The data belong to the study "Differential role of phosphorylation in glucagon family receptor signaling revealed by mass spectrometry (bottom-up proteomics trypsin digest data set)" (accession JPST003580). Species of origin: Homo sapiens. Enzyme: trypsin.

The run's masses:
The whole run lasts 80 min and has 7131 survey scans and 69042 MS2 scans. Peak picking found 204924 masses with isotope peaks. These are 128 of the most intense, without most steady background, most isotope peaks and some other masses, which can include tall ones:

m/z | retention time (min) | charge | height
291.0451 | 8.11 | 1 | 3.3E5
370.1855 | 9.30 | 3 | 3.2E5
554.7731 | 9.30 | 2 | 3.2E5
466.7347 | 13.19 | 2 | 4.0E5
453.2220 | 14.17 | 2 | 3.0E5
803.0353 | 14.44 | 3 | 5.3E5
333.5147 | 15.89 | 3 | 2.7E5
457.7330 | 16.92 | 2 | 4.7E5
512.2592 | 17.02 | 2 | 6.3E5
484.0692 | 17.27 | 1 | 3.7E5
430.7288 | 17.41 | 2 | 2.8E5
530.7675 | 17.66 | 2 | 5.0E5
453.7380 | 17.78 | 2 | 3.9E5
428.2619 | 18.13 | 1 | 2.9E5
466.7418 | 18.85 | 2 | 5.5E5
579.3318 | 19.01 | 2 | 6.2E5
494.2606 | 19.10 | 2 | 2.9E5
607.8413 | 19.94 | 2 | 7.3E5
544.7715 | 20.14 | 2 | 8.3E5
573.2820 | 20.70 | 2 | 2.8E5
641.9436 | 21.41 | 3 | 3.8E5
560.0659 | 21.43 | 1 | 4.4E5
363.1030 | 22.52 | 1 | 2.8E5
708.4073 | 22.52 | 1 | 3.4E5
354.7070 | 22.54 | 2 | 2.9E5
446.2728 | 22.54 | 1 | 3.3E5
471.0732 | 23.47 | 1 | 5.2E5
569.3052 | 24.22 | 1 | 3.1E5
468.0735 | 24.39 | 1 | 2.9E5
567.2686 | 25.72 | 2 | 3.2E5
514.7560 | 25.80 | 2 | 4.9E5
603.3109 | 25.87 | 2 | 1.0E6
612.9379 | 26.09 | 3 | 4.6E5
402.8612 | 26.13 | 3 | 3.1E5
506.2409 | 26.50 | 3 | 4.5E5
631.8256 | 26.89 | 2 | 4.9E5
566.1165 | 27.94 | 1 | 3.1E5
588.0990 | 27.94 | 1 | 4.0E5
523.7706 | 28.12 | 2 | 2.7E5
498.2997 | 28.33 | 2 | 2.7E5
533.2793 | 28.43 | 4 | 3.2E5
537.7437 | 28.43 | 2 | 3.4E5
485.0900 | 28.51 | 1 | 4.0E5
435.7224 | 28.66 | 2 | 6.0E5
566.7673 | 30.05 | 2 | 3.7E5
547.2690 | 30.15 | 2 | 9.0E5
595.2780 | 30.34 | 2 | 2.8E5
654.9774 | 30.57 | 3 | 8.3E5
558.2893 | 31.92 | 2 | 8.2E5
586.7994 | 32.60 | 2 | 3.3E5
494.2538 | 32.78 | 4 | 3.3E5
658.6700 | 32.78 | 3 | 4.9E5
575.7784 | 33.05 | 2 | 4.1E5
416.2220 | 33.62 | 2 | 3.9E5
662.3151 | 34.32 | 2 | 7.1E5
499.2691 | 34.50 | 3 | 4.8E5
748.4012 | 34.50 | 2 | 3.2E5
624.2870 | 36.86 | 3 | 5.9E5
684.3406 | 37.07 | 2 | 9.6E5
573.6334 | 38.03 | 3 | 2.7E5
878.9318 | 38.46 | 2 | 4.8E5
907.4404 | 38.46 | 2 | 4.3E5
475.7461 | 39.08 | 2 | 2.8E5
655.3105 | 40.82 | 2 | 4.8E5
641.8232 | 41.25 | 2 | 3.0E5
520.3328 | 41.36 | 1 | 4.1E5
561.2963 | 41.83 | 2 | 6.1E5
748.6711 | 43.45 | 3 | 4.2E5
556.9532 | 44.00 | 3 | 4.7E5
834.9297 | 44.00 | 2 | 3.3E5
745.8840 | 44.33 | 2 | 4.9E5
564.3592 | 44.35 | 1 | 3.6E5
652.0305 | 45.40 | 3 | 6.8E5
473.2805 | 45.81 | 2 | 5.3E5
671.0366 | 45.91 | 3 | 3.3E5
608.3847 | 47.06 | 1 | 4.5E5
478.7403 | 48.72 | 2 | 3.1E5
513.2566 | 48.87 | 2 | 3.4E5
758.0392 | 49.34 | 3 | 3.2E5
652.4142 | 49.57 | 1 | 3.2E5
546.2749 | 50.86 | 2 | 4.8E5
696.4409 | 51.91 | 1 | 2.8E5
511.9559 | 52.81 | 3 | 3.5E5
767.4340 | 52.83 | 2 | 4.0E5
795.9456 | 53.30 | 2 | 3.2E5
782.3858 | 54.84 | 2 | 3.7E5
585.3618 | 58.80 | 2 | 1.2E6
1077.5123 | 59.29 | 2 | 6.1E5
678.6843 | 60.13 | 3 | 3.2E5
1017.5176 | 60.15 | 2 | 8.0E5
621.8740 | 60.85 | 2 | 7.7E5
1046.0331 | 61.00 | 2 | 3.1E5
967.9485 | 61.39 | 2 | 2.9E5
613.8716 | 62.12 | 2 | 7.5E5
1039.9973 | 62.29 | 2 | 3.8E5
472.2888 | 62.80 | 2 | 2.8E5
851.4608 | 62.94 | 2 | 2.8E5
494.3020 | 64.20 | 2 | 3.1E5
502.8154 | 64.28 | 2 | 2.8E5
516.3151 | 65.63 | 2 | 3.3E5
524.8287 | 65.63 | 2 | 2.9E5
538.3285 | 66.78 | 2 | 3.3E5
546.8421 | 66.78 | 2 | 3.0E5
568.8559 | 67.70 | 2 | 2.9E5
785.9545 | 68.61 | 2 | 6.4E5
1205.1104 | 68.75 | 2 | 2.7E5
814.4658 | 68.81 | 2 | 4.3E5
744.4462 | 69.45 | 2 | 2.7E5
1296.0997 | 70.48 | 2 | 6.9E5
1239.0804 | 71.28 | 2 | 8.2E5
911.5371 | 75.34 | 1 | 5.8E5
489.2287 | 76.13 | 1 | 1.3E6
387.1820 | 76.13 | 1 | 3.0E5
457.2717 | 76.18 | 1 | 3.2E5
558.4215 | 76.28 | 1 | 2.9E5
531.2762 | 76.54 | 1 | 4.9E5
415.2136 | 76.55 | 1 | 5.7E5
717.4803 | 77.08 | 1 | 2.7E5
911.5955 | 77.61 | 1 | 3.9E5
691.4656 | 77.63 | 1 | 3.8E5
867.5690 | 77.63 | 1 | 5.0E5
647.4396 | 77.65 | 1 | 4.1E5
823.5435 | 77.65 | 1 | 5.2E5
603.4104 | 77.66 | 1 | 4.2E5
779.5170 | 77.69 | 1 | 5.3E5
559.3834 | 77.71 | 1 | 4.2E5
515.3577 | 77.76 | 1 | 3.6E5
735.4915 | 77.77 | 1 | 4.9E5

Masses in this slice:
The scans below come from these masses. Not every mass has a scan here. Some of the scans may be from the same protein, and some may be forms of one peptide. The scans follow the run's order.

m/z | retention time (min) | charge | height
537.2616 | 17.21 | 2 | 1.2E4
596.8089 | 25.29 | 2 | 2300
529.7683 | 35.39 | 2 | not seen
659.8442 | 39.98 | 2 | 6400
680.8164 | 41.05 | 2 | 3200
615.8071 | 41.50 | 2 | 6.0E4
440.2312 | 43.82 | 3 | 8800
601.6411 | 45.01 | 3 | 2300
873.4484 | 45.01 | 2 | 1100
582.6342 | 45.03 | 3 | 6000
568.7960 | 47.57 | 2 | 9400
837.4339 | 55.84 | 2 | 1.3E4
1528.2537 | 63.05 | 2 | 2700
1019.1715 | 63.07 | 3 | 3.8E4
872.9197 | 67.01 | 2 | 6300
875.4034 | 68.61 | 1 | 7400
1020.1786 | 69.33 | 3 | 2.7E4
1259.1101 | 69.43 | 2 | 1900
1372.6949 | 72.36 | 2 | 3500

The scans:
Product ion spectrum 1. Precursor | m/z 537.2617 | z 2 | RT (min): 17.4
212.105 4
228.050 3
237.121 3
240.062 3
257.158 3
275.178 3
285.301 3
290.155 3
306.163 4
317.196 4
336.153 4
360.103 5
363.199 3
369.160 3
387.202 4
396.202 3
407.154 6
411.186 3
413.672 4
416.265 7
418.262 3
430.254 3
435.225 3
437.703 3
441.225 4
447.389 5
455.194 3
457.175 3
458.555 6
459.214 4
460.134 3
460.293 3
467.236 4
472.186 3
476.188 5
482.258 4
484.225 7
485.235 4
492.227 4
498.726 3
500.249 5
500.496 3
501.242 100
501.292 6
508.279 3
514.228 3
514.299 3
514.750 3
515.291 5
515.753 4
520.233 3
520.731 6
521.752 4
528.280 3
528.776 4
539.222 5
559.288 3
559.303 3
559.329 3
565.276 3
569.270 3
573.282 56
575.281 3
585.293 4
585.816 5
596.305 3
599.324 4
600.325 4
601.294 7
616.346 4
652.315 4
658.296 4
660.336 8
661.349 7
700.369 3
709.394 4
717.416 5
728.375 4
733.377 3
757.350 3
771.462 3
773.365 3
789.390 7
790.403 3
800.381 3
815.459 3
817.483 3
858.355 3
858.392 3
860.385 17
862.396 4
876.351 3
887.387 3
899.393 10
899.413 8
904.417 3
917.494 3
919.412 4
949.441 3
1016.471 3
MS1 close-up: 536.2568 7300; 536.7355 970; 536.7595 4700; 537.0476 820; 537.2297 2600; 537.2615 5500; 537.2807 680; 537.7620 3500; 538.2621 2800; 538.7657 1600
Call: unidentified

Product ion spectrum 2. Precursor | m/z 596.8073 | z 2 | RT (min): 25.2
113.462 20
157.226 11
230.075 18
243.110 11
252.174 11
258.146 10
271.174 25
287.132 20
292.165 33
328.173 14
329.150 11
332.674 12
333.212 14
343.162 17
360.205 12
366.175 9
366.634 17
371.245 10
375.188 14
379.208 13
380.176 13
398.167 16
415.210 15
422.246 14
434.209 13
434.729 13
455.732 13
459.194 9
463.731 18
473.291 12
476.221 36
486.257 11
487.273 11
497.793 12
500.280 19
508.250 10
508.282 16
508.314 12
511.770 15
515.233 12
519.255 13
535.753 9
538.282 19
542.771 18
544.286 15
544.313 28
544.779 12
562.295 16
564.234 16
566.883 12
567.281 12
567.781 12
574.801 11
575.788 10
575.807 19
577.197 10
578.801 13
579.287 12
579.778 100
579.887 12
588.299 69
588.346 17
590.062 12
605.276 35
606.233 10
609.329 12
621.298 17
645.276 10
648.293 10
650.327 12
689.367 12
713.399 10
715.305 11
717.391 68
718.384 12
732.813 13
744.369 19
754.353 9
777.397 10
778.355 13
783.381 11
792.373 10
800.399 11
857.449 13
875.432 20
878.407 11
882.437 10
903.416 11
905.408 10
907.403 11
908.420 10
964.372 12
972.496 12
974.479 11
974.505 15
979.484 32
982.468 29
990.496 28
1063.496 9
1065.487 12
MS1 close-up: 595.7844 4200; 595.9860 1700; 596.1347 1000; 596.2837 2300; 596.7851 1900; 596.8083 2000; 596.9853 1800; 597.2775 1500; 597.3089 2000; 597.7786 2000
Call: (+57.02)-RFDEATQLR (confidence 0.85)
From: ATP-dependent 6-phosphofructokinase, liver type (PFKL, P17858)
Peak annotations: 588.299 parent-NH3++ | 717.391 y6 | 476.221 b3 | 605.276 b4 | 979.484 y8 | 271.174 y2-NH3 | 500.280 y4-NH3 | 588.346 y5 | 380.176 b6-H2O++ | 905.408 b7 | 459.194 b3-NH3

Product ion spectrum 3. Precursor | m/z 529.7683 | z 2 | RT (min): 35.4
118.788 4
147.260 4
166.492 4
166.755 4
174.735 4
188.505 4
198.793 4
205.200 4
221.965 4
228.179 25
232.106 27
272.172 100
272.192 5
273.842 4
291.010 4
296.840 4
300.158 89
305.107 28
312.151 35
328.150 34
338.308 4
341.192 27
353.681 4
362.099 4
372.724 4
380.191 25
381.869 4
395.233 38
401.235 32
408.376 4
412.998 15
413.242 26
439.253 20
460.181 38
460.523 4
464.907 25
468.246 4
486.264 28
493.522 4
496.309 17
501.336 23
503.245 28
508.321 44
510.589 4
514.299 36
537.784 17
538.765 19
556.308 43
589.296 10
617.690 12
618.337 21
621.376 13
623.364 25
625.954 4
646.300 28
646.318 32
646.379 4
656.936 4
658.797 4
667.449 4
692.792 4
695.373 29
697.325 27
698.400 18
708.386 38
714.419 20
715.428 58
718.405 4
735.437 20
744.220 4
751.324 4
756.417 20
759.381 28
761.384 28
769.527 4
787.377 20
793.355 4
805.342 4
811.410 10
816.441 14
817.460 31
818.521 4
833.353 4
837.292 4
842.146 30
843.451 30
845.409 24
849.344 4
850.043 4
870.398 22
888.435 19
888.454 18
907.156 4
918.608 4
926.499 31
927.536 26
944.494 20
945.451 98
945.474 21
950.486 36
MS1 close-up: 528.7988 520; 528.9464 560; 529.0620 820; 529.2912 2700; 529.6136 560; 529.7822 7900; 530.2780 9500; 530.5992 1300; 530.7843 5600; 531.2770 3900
Call: LGELC(+57.02)VDPR (confidence 0.98)
From: Protein MON2 homolog (MON2, Q7Z3U7)
Peak annotations: 272.172 y2 | 945.451 y8 | 300.158 b3 | 395.233 b4-H2O | 486.264 y4 | 646.300 y5 | 759.381 y6 | 413.242 b4 | 380.191 y6++ | 870.398 y7-H2O | 787.377 b7 | 888.435 y7

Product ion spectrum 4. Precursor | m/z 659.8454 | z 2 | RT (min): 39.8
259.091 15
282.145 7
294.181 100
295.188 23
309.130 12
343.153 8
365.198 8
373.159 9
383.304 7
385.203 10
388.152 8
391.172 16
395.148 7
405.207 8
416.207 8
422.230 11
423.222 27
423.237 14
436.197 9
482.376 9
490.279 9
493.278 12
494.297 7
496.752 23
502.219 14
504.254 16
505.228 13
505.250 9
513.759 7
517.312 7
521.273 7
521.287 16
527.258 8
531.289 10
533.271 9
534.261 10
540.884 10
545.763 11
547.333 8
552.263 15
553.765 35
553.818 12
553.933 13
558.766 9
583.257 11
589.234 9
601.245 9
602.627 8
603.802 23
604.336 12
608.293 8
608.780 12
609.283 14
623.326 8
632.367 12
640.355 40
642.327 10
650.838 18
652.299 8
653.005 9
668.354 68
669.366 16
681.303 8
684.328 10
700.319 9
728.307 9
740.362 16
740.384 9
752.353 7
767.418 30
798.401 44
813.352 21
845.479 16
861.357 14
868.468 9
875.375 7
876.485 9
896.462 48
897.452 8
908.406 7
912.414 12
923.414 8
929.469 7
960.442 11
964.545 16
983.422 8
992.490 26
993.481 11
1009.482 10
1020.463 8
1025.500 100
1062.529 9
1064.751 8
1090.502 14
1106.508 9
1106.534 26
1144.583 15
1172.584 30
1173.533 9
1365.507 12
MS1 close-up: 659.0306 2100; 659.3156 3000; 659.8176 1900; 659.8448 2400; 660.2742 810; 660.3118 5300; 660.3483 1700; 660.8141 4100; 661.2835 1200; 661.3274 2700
Call: LVNH(+57.02)FVEEFK (confidence 0.90)
From: Heat shock 70 kDa protein 1A (HSPA1A, P0DMV8)
Peak annotations: 294.181 y2 | 1025.500 b8 | 668.354 b5 | 896.462 b7 | 798.401 y6 | 640.355 a5 | 553.765 y8++ | 767.418 b6 | 1172.584 b9 | 423.222 y3 | 1106.534 y8 | 992.490 y7 | 496.752 y7++ | 650.838 parent-H2O++ | 521.287 b4 | 504.254 b4-NH3 | 1144.583 a9 | 552.263 y4 | 259.091 internal EE | 505.228 internal FVEE | 309.130 internal NH(+57.02) | 534.261 y4-H2O | 868.468 a7 | 405.207 y3-H2O

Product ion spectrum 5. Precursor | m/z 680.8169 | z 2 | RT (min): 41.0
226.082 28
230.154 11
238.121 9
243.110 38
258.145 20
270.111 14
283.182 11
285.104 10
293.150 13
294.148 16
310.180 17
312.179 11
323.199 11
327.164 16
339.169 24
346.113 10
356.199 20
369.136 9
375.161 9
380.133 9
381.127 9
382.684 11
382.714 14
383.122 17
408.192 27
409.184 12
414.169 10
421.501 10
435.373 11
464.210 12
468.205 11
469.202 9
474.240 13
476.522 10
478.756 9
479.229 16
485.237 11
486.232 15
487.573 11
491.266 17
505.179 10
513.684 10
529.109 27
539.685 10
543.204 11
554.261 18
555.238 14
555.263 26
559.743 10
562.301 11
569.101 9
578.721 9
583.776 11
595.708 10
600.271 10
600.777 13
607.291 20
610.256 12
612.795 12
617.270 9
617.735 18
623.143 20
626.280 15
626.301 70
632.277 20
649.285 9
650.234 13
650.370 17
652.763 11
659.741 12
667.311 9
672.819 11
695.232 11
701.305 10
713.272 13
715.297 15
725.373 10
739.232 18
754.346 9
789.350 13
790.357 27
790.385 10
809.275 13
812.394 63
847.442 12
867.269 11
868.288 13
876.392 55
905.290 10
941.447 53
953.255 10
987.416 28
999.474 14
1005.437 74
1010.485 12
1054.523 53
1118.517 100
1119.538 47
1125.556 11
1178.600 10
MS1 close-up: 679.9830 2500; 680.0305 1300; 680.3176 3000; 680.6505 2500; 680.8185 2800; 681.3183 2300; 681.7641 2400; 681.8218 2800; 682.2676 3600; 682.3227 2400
Call: (+57.02)-NALESYAFNM(+15.99)K (confidence 0.60)
From: Heat shock 70 kDa protein 1A (HSPA1A, P0DMV8) (or a close relative), if the peptide is right
Peak annotations: 1118.517 y9 | 1005.437 y8 | 626.301 y5 | 812.394 y7-CH4SO | 876.392 y7 | 1054.523 y9-CH4SO | 243.110 b2 | 987.416 y8-H2O | 226.082 b2-NH3 | 408.192 y3 | 555.263 y4 | 339.169 b3-NH3 | 356.199 b3 | 554.261 b5-H2O | 491.266 y4-CH4SO | 294.148 y2 | 555.238 b5-NH3 | 789.350 y6 | 468.205 b4-NH3 | 1125.556 y10-CH4SO | 562.301 y5-CH4SO | 485.237 b4

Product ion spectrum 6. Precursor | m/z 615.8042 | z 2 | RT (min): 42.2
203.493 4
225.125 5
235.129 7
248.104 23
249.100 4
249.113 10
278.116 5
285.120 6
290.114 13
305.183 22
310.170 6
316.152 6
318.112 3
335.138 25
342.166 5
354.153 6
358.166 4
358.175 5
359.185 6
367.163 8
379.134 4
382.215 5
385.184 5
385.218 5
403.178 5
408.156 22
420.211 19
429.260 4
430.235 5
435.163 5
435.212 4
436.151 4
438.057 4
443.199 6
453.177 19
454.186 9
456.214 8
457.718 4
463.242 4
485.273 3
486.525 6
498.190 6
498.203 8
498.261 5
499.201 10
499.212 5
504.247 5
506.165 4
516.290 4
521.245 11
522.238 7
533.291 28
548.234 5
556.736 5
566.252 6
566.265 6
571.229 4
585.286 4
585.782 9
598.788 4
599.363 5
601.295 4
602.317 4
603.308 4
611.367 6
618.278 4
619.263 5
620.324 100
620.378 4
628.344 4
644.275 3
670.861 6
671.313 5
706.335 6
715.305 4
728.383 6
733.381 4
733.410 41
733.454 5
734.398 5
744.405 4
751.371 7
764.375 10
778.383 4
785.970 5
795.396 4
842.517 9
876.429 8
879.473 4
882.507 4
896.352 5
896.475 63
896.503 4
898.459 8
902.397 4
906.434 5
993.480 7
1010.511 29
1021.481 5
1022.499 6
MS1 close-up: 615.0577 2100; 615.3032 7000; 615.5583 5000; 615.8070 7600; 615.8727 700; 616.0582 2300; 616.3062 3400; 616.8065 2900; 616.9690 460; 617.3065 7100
Call: YGGGTSPLHWR (confidence 0.85)
From: Protein-glutamine gamma-glutamyltransferase 6 (TGM6, O95932)
Peak annotations: 896.475 y7 | 1010.511 y9 | 335.138 b4 | 993.480 y9-NH3 | 498.261 y3 | 278.116 b3

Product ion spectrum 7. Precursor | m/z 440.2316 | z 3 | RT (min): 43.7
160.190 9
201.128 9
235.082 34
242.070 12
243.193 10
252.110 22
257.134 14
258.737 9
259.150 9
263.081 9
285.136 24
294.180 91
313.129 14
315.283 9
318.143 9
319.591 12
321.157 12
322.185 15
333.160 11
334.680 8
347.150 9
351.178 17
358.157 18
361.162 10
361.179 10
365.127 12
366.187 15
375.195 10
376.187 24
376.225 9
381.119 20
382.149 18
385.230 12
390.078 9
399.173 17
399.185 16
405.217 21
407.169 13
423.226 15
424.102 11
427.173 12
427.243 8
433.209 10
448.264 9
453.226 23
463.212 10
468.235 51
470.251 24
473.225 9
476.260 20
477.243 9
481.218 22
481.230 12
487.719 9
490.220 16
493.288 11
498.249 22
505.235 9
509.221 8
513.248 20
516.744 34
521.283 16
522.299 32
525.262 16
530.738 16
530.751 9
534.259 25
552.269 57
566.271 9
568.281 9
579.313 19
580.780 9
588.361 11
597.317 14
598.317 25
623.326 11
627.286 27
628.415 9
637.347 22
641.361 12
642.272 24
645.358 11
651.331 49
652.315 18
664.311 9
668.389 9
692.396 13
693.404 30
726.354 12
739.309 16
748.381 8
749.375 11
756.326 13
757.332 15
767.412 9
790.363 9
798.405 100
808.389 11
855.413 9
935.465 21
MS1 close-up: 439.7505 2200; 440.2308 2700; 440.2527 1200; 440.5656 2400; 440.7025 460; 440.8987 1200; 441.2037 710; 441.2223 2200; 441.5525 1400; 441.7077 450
Same neutral mass as scan 4, at another charge, but 4 min later. A modification may sit on another residue here, which would move the fragments between the two sites. The peaks in common include that scan's b4, b6, y2, y3, y4 and y6.
Call: (+57.02)-LVNHFVEEFK (confidence 0.65)
From: Heat shock 70 kDa protein 1A (HSPA1A, P0DMV8), if the peptide is right
Peak annotations: 798.405 y6 | 294.180 y2 | 552.269 y4 | 468.235 y7++ | 651.331 y5 | 516.744 y8-NH3++ | 534.259 y4-H2O | 376.187 internal FVE | 498.249 internal VNHF | 405.217 y3-H2O | 935.465 y7 | 513.248 b8++ | 351.178 internal VNH | 521.283 b4 | 525.262 y8++ | 423.226 y3 | 493.288 a4 | 566.271 y9-NH3++ | 767.412 b6 | 334.680 b5++

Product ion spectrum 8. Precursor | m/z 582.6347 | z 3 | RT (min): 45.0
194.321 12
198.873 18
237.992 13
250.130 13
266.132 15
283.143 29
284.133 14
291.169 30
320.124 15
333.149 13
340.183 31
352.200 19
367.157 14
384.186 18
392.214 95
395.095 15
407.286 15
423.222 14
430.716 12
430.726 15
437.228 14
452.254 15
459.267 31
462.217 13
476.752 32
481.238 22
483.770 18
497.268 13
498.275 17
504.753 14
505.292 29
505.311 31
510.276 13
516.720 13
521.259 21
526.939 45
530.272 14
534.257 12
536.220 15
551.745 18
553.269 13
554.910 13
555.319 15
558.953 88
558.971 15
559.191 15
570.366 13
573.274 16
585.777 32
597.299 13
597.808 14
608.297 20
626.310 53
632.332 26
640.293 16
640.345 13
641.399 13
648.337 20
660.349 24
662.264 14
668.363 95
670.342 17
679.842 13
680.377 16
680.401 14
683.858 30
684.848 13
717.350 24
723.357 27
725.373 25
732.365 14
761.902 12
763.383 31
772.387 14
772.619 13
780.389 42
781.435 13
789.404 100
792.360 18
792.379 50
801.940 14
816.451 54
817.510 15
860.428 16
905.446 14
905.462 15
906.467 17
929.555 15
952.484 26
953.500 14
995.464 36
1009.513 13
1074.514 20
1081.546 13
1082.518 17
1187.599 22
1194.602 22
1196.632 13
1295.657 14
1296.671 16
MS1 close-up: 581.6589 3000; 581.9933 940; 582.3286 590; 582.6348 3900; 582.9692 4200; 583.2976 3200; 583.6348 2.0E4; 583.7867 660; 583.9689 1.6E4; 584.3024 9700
Call: APPNATLEHFYLTSGK (confidence 0.99)
From: Ceramide synthase 2 (CERS2, Q96G23)
Peak annotations: 789.404 y14++ | 668.363 y6 | 392.214 y4 | 558.953 y15+++ | 780.389 y14-H2O++ | 476.752 y8++ | 763.383 b14-NH3++ | 683.858 y12++ | 291.169 y3 | 505.292 y5 | 283.143 internal PNA | 952.484 y8 | 1194.602 y10 | 481.238 internal TLEH | 648.337 y11++ | 384.186 internal PNAT | 1296.671 y11 isotope | 732.365 y13-NH3++ | 1295.657 y11 | 597.808 y10++ | 1081.546 y9 | 534.257 b6-H2O

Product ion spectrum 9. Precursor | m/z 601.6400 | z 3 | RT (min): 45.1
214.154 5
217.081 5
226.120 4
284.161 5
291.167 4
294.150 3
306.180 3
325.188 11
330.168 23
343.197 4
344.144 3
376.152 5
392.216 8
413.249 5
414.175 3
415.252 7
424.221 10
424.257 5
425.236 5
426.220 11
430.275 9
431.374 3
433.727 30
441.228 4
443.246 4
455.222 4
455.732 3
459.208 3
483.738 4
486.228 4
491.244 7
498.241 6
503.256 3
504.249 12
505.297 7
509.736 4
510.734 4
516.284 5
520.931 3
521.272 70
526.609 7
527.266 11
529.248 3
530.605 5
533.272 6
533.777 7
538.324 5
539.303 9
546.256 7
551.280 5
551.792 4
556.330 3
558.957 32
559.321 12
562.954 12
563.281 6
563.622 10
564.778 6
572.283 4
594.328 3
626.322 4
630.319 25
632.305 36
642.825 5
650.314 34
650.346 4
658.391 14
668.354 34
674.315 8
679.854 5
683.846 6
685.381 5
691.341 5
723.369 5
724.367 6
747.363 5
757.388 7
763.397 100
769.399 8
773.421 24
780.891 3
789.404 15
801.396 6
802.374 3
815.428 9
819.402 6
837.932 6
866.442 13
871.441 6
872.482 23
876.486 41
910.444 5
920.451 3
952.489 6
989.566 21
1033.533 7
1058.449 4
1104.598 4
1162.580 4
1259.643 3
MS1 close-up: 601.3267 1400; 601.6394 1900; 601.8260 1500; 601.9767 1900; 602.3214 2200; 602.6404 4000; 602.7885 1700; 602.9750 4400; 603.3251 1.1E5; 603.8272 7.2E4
Call: (+57.02)-APPNATLEHFYLTSGK (confidence 0.40)
From: Ceramide synthase 2 (CERS2, Q96G23), if the peptide is right
Peak annotations: 668.354 y6 | 558.957 y15+++ | 789.404 y14++ | 815.428 y7 | 392.216 y4 | 505.297 y5 | 952.489 y8 | 683.846 y12++ | 837.932 y15++ | 650.346 y6-H2O | 486.228 b9-NH3++ | 291.167 y3 | 226.120 b2 | 780.891 y14-NH3++

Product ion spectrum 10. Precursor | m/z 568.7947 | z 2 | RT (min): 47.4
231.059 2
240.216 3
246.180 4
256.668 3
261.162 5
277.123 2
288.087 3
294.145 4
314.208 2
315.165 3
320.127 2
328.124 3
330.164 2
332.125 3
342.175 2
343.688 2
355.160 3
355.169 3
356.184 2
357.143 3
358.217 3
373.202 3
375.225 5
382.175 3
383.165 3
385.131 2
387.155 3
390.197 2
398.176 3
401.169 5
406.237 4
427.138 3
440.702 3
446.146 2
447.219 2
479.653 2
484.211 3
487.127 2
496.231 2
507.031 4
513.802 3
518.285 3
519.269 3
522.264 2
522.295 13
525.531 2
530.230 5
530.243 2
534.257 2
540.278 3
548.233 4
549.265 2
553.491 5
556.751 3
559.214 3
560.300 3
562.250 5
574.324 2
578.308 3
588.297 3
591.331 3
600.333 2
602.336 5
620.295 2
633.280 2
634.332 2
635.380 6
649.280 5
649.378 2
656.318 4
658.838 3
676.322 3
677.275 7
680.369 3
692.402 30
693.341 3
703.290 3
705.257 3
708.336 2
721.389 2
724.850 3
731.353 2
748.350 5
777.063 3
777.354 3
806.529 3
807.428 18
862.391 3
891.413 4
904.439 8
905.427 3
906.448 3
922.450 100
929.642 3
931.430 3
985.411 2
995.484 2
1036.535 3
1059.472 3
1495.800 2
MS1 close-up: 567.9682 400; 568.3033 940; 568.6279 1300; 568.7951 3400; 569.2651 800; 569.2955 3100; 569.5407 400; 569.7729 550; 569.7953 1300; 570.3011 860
Call: TIDDGIFEVK (confidence 0.99)
From: Heat shock 70 kDa protein 1A (HSPA1A, P0DMV8) (or a close relative)
Peak annotations: 922.450 y8 | 692.402 y6 | 807.428 y7 | 522.295 y4 | 904.439 y8-H2O | 635.380 y5 | 261.162 internal IF | 375.225 y3 | 401.169 internal IDDG | 246.180 y2 | 891.413 b8 | 905.427 y8-NH3 | 484.211 b5-H2O | 330.164 b3

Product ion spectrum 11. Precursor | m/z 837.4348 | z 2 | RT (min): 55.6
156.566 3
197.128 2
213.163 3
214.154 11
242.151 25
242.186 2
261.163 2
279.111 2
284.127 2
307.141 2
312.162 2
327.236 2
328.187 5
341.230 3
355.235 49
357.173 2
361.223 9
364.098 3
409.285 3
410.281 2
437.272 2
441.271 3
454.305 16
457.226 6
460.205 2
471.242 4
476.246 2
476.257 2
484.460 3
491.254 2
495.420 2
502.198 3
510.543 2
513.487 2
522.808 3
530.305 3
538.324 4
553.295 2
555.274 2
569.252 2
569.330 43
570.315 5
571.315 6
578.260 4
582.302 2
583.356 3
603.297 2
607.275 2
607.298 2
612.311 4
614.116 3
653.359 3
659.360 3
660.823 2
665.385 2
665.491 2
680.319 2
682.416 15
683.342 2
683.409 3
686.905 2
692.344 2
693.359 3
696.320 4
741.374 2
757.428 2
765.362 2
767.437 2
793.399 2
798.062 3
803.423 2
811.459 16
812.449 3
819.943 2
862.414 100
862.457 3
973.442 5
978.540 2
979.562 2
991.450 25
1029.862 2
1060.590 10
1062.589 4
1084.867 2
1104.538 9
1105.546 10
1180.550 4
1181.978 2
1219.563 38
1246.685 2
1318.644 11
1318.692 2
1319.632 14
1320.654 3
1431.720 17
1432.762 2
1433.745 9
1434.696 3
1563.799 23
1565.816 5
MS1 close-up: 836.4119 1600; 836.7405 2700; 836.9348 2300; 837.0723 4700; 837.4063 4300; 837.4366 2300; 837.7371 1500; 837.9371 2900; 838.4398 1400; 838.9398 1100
Call: unidentified

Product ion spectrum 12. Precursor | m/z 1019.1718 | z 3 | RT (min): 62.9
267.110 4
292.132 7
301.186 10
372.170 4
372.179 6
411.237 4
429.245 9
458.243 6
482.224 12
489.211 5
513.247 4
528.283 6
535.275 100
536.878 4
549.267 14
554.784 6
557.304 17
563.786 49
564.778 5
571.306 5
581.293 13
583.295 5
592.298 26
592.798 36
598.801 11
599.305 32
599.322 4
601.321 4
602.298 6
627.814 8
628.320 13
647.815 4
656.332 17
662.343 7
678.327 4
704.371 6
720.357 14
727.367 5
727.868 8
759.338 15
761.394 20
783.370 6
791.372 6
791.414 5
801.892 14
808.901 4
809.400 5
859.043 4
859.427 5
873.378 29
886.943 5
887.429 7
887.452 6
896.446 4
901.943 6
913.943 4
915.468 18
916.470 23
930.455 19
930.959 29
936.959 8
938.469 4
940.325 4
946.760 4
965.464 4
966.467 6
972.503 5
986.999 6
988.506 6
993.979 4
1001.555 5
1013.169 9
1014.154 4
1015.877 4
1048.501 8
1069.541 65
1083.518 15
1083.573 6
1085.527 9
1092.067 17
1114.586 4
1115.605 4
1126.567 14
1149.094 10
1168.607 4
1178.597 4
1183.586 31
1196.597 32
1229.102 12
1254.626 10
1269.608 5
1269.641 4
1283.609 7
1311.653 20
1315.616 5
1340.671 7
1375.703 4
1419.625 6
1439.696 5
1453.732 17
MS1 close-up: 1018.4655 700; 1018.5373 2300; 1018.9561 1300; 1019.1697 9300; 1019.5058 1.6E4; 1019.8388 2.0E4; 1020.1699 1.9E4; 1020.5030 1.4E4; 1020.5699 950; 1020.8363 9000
Call: ELEQVC(+57.02)NPIISGLYQGAGGPGPGGFGAQGPK (confidence 0.99)
From: Heat shock 70 kDa protein 1A (HSPA1A, P0DMV8)
Peak annotations: 535.275 y12++ | 1069.541 y12 | 563.786 y13++ | 592.798 y14++ isotope | 1196.597 b10 | 599.305 b5 | 1183.586 y14 | 930.959 y21++ isotope | 873.378 b7 | 592.298 y14++ | 761.394 y8 | 1311.653 y16 | 930.455 y21++ | 915.468 y10 | 1092.067 y24++ | 557.304 y6 | 656.332 y16++ | 1453.732 b13 | 759.338 b6 | 1083.518 b9 | 720.357 y17++ | 1126.567 y13 | 801.892 y18++ | 581.293 b5-H2O | 628.320 y15++ isotope | 1229.102 y26++ | 482.224 b4-H2O | 1149.094 y25++ | 301.186 y3 | 1254.626 y15 | 429.245 y4 | 1013.169 parent-H2O+++ | 627.814 y15++ | 292.132 internal YQ | 1283.609 b11 | 1340.671 b12 | 372.179 b3 | 986.999 y22++ | 887.452 y20++ isotope | 704.371 y7 | 458.243 y10++ | 1083.573 y24-NH3++ | 1439.696 y17 | 972.503 y11 | 571.306 a5 | 886.943 y20++ | 513.247 internal PGPGGF | 647.815 y16-NH3++ | 411.237 y4-H2O | 1269.641 y27-H2O++ | 1178.597 b10-H2O | 1168.607 a10

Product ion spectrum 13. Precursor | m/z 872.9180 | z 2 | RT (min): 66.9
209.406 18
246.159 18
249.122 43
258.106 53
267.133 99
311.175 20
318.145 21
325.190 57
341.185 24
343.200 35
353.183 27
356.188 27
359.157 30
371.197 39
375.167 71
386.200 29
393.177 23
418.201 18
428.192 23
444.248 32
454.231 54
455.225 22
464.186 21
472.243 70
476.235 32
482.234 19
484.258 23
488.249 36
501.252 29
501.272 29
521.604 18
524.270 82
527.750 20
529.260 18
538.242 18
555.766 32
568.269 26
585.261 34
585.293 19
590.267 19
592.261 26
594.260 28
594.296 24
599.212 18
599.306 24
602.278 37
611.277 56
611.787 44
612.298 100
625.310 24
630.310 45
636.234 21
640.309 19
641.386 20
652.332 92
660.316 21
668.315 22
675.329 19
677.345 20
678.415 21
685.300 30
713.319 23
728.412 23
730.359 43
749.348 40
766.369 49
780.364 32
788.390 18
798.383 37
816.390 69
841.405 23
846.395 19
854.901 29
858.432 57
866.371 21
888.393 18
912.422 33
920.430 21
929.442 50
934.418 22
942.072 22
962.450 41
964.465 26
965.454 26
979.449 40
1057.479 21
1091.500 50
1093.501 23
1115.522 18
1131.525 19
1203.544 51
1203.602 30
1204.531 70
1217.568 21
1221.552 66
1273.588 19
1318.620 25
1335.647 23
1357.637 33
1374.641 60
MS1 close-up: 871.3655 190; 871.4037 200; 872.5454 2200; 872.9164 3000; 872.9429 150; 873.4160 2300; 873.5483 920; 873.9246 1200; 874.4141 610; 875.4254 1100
Call: none found

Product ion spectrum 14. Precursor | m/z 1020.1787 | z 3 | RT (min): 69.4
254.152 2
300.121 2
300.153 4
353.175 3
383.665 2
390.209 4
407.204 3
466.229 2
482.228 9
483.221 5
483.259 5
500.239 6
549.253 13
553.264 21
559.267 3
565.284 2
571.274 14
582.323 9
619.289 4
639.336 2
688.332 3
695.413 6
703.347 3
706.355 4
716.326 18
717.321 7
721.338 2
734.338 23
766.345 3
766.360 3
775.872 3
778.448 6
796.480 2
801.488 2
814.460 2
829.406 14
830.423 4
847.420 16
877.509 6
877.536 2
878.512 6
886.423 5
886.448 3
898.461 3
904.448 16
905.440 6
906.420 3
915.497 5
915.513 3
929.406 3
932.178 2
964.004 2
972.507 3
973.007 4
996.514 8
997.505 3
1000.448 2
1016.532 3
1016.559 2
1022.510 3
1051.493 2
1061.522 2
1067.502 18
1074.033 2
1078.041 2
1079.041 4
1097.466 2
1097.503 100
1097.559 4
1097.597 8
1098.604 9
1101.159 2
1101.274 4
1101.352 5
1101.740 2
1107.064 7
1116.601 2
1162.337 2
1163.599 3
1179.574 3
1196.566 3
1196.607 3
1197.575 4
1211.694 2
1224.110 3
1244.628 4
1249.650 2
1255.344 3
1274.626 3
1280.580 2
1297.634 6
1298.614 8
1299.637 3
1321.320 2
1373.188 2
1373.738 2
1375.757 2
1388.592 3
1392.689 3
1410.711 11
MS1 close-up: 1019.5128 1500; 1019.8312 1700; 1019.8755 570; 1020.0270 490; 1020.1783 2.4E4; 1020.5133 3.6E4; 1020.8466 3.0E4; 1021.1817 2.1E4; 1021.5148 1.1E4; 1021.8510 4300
Call: (+57.02)-EIAEAYLGYPVTNAVITVPAYFNDSQR (confidence 0.75)
From: Heat shock 70 kDa protein 1A (HSPA1A, P0DMV8), if the peptide is right
Peak annotations: 1097.503 y9 | 734.338 b6 | 553.264 b5-H2O | 1067.502 b9 | 716.326 b6-H2O | 904.448 b8 | 847.420 b7 | 571.274 b5 | 829.406 b7-H2O | 549.253 y9++ | 1410.711 y12 | 482.228 b4-H2O | 582.323 internal PVTNAV | 996.514 y18++ | 500.239 b4 | 1297.634 y11 | 886.423 b8-H2O | 483.259 internal PVTNA | 300.153 b2 | 390.209 y3 | 1097.559 y20-H2O++ | 1244.628 y22++ | 619.289 y5 | 1197.575 y10 isotope | 353.175 b3-H2O | 898.461 y16++ | 929.406 y7 | 1196.566 y10 | 1392.689 y12-H2O | 766.345 y6 | 1000.448 y8 | 1078.041 y19++ | 1280.580 y11-NH3

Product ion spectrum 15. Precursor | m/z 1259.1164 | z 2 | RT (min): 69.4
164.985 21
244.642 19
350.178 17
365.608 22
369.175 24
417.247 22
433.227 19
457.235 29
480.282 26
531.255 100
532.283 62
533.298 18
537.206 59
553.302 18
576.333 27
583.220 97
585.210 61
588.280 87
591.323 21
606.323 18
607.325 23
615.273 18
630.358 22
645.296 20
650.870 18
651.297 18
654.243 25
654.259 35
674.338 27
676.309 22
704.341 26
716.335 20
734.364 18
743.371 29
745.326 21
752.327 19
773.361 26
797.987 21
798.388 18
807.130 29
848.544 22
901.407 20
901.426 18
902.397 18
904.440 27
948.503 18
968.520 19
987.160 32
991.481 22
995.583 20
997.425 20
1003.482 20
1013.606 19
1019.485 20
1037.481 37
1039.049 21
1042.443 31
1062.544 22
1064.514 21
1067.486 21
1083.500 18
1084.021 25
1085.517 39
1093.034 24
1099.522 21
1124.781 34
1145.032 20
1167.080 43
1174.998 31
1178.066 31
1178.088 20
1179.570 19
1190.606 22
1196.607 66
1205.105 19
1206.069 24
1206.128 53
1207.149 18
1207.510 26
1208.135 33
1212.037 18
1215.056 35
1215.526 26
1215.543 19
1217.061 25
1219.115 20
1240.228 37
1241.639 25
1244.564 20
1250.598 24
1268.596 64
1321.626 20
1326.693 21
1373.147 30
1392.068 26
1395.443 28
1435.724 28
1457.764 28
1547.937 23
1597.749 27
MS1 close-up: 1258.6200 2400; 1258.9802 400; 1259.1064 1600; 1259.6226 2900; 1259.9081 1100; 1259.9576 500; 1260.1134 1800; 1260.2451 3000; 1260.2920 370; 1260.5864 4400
Relative to scan 12, this peptide measures about 538.28 Da lighter. Shared peaks include scan 12's b9 and b10. Shifted by that mass: that scan's y12 to 531.255 (y6 here), y13 to 588.280 (y7 here), y14 to 645.296 (y8 here), y15 to 716.335 (y9 here), y16 to 773.361 (y10 here).
Call: ELEQVC(+57.02)NPIISGLYQGAGGPGPGGF (confidence 0.75)
From: Heat shock 70 kDa protein 1A (HSPA1A, P0DMV8), if the peptide is right
Peak annotations: 531.255 y6 | 588.280 y7 | 1196.607 b10 | 1435.724 b13-H2O | 773.361 y10 | 1250.598 parent-NH3++ | 716.335 y9 | 645.296 y8 | 1321.626 y15 | 901.407 y11 | 1179.570 b10-NH3 | 1083.500 b9

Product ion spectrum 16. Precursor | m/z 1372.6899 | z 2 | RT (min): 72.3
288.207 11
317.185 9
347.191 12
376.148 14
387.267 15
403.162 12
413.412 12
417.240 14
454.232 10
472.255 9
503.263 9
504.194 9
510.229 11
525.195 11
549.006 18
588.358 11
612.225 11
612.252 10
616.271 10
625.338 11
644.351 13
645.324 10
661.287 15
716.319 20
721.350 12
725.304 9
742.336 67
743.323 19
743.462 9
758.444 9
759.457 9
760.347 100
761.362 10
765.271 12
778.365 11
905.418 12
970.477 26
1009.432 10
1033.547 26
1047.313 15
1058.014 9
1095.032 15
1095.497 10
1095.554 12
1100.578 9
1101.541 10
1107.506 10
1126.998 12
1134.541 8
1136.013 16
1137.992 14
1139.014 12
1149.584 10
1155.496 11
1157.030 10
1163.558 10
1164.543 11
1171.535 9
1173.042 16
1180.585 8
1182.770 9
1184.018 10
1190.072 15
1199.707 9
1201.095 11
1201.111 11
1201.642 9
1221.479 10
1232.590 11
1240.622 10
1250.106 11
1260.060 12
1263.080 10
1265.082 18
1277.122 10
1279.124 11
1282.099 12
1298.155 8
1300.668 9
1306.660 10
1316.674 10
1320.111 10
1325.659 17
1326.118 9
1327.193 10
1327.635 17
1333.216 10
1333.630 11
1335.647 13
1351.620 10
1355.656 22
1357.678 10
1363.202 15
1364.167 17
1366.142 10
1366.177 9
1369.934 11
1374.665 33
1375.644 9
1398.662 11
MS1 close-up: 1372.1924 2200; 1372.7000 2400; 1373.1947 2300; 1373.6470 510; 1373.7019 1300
Call: GSLSSNDVPLPDYAQDLN(+0.98)VIEEVIR (confidence 0.30) / GSLSSNDVPLPDYAQDLNVIEEVIR as its M+1 isotope (confidence 0.20) / GSLSSNDVPLPDYAQ(+0.98)DLNVIEEVIR (confidence 0.10)
From: Dymeclin (DYM, Q7RTS9), if the peptide is right
Peak annotations (top candidate): 760.347 b8 | 742.336 b8-H2O | 1033.547 y18-H2O++ | 970.477 b10 | 743.323 b8-NH3 | 1327.635 b13-H2O | 1364.167 parent-NH3++ | 661.287 b7 | 387.267 y3 | 1335.647 y24-NH3++ | 288.207 y2 | 1398.662 b14-H2O | 1164.543 b12-H2O | 758.444 y6 | 1300.668 y23++

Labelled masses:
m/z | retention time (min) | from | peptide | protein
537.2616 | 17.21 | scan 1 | unknown | -
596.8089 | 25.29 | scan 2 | (+57.02)-RFDEATQLR | PFKL
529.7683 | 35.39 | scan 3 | LGELC(+57.02)VDPR | MON2
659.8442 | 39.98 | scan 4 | LVNH(+57.02)FVEEFK | HSPA1A
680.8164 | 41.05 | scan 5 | (+57.02)-NALESYAFNM(+15.99)K (uncertain) | HSPA1A (or a close relative), if the peptide is right
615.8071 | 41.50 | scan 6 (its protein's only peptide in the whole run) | YGGGTSPLHWR | TGM6 (rests on one peptide)
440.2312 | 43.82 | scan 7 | (+57.02)-LVNHFVEEFK (uncertain) | HSPA1A, if the peptide is right
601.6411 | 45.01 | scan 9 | (+57.02)-APPNATLEHFYLTSGK (only a guess) | CERS2, if the peptide is right
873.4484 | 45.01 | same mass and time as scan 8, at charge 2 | APPNATLEHFYLTSGK | CERS2
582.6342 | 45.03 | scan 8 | APPNATLEHFYLTSGK | CERS2
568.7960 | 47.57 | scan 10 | TIDDGIFEVK | HSPA1A (or a close relative)
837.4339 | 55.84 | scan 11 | unknown | -
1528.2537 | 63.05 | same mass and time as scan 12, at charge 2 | ELEQVC(+57.02)NPIISGLYQGAGGPGPGGFGAQGPK | HSPA1A
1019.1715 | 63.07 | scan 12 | ELEQVC(+57.02)NPIISGLYQGAGGPGPGGFGAQGPK | HSPA1A
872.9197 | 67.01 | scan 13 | unknown | -
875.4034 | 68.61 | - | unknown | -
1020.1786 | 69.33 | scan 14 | (+57.02)-EIAEAYLGYPVTNAVITVPAYFNDSQR (uncertain) | HSPA1A, if the peptide is right
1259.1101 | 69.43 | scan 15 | ELEQVC(+57.02)NPIISGLYQGAGGPGPGGF (uncertain) | HSPA1A, if the peptide is right
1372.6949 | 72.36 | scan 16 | GSLSSNDVPLPDYAQDLN(+0.98)VIEEVIR (only a guess) | DYM, if the peptide is right

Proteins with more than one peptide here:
- Scans 4, 10 and 12: 3 peptides of Heat shock 70 kDa protein 1A (HSPA1A, P0DMV8). These scans cover residues 211-220, 237-246 and 598-628 of its 641 residues. 1 of the peptides could also come from a close relative. Scans 5, 7, 14 and 15 may belong here too.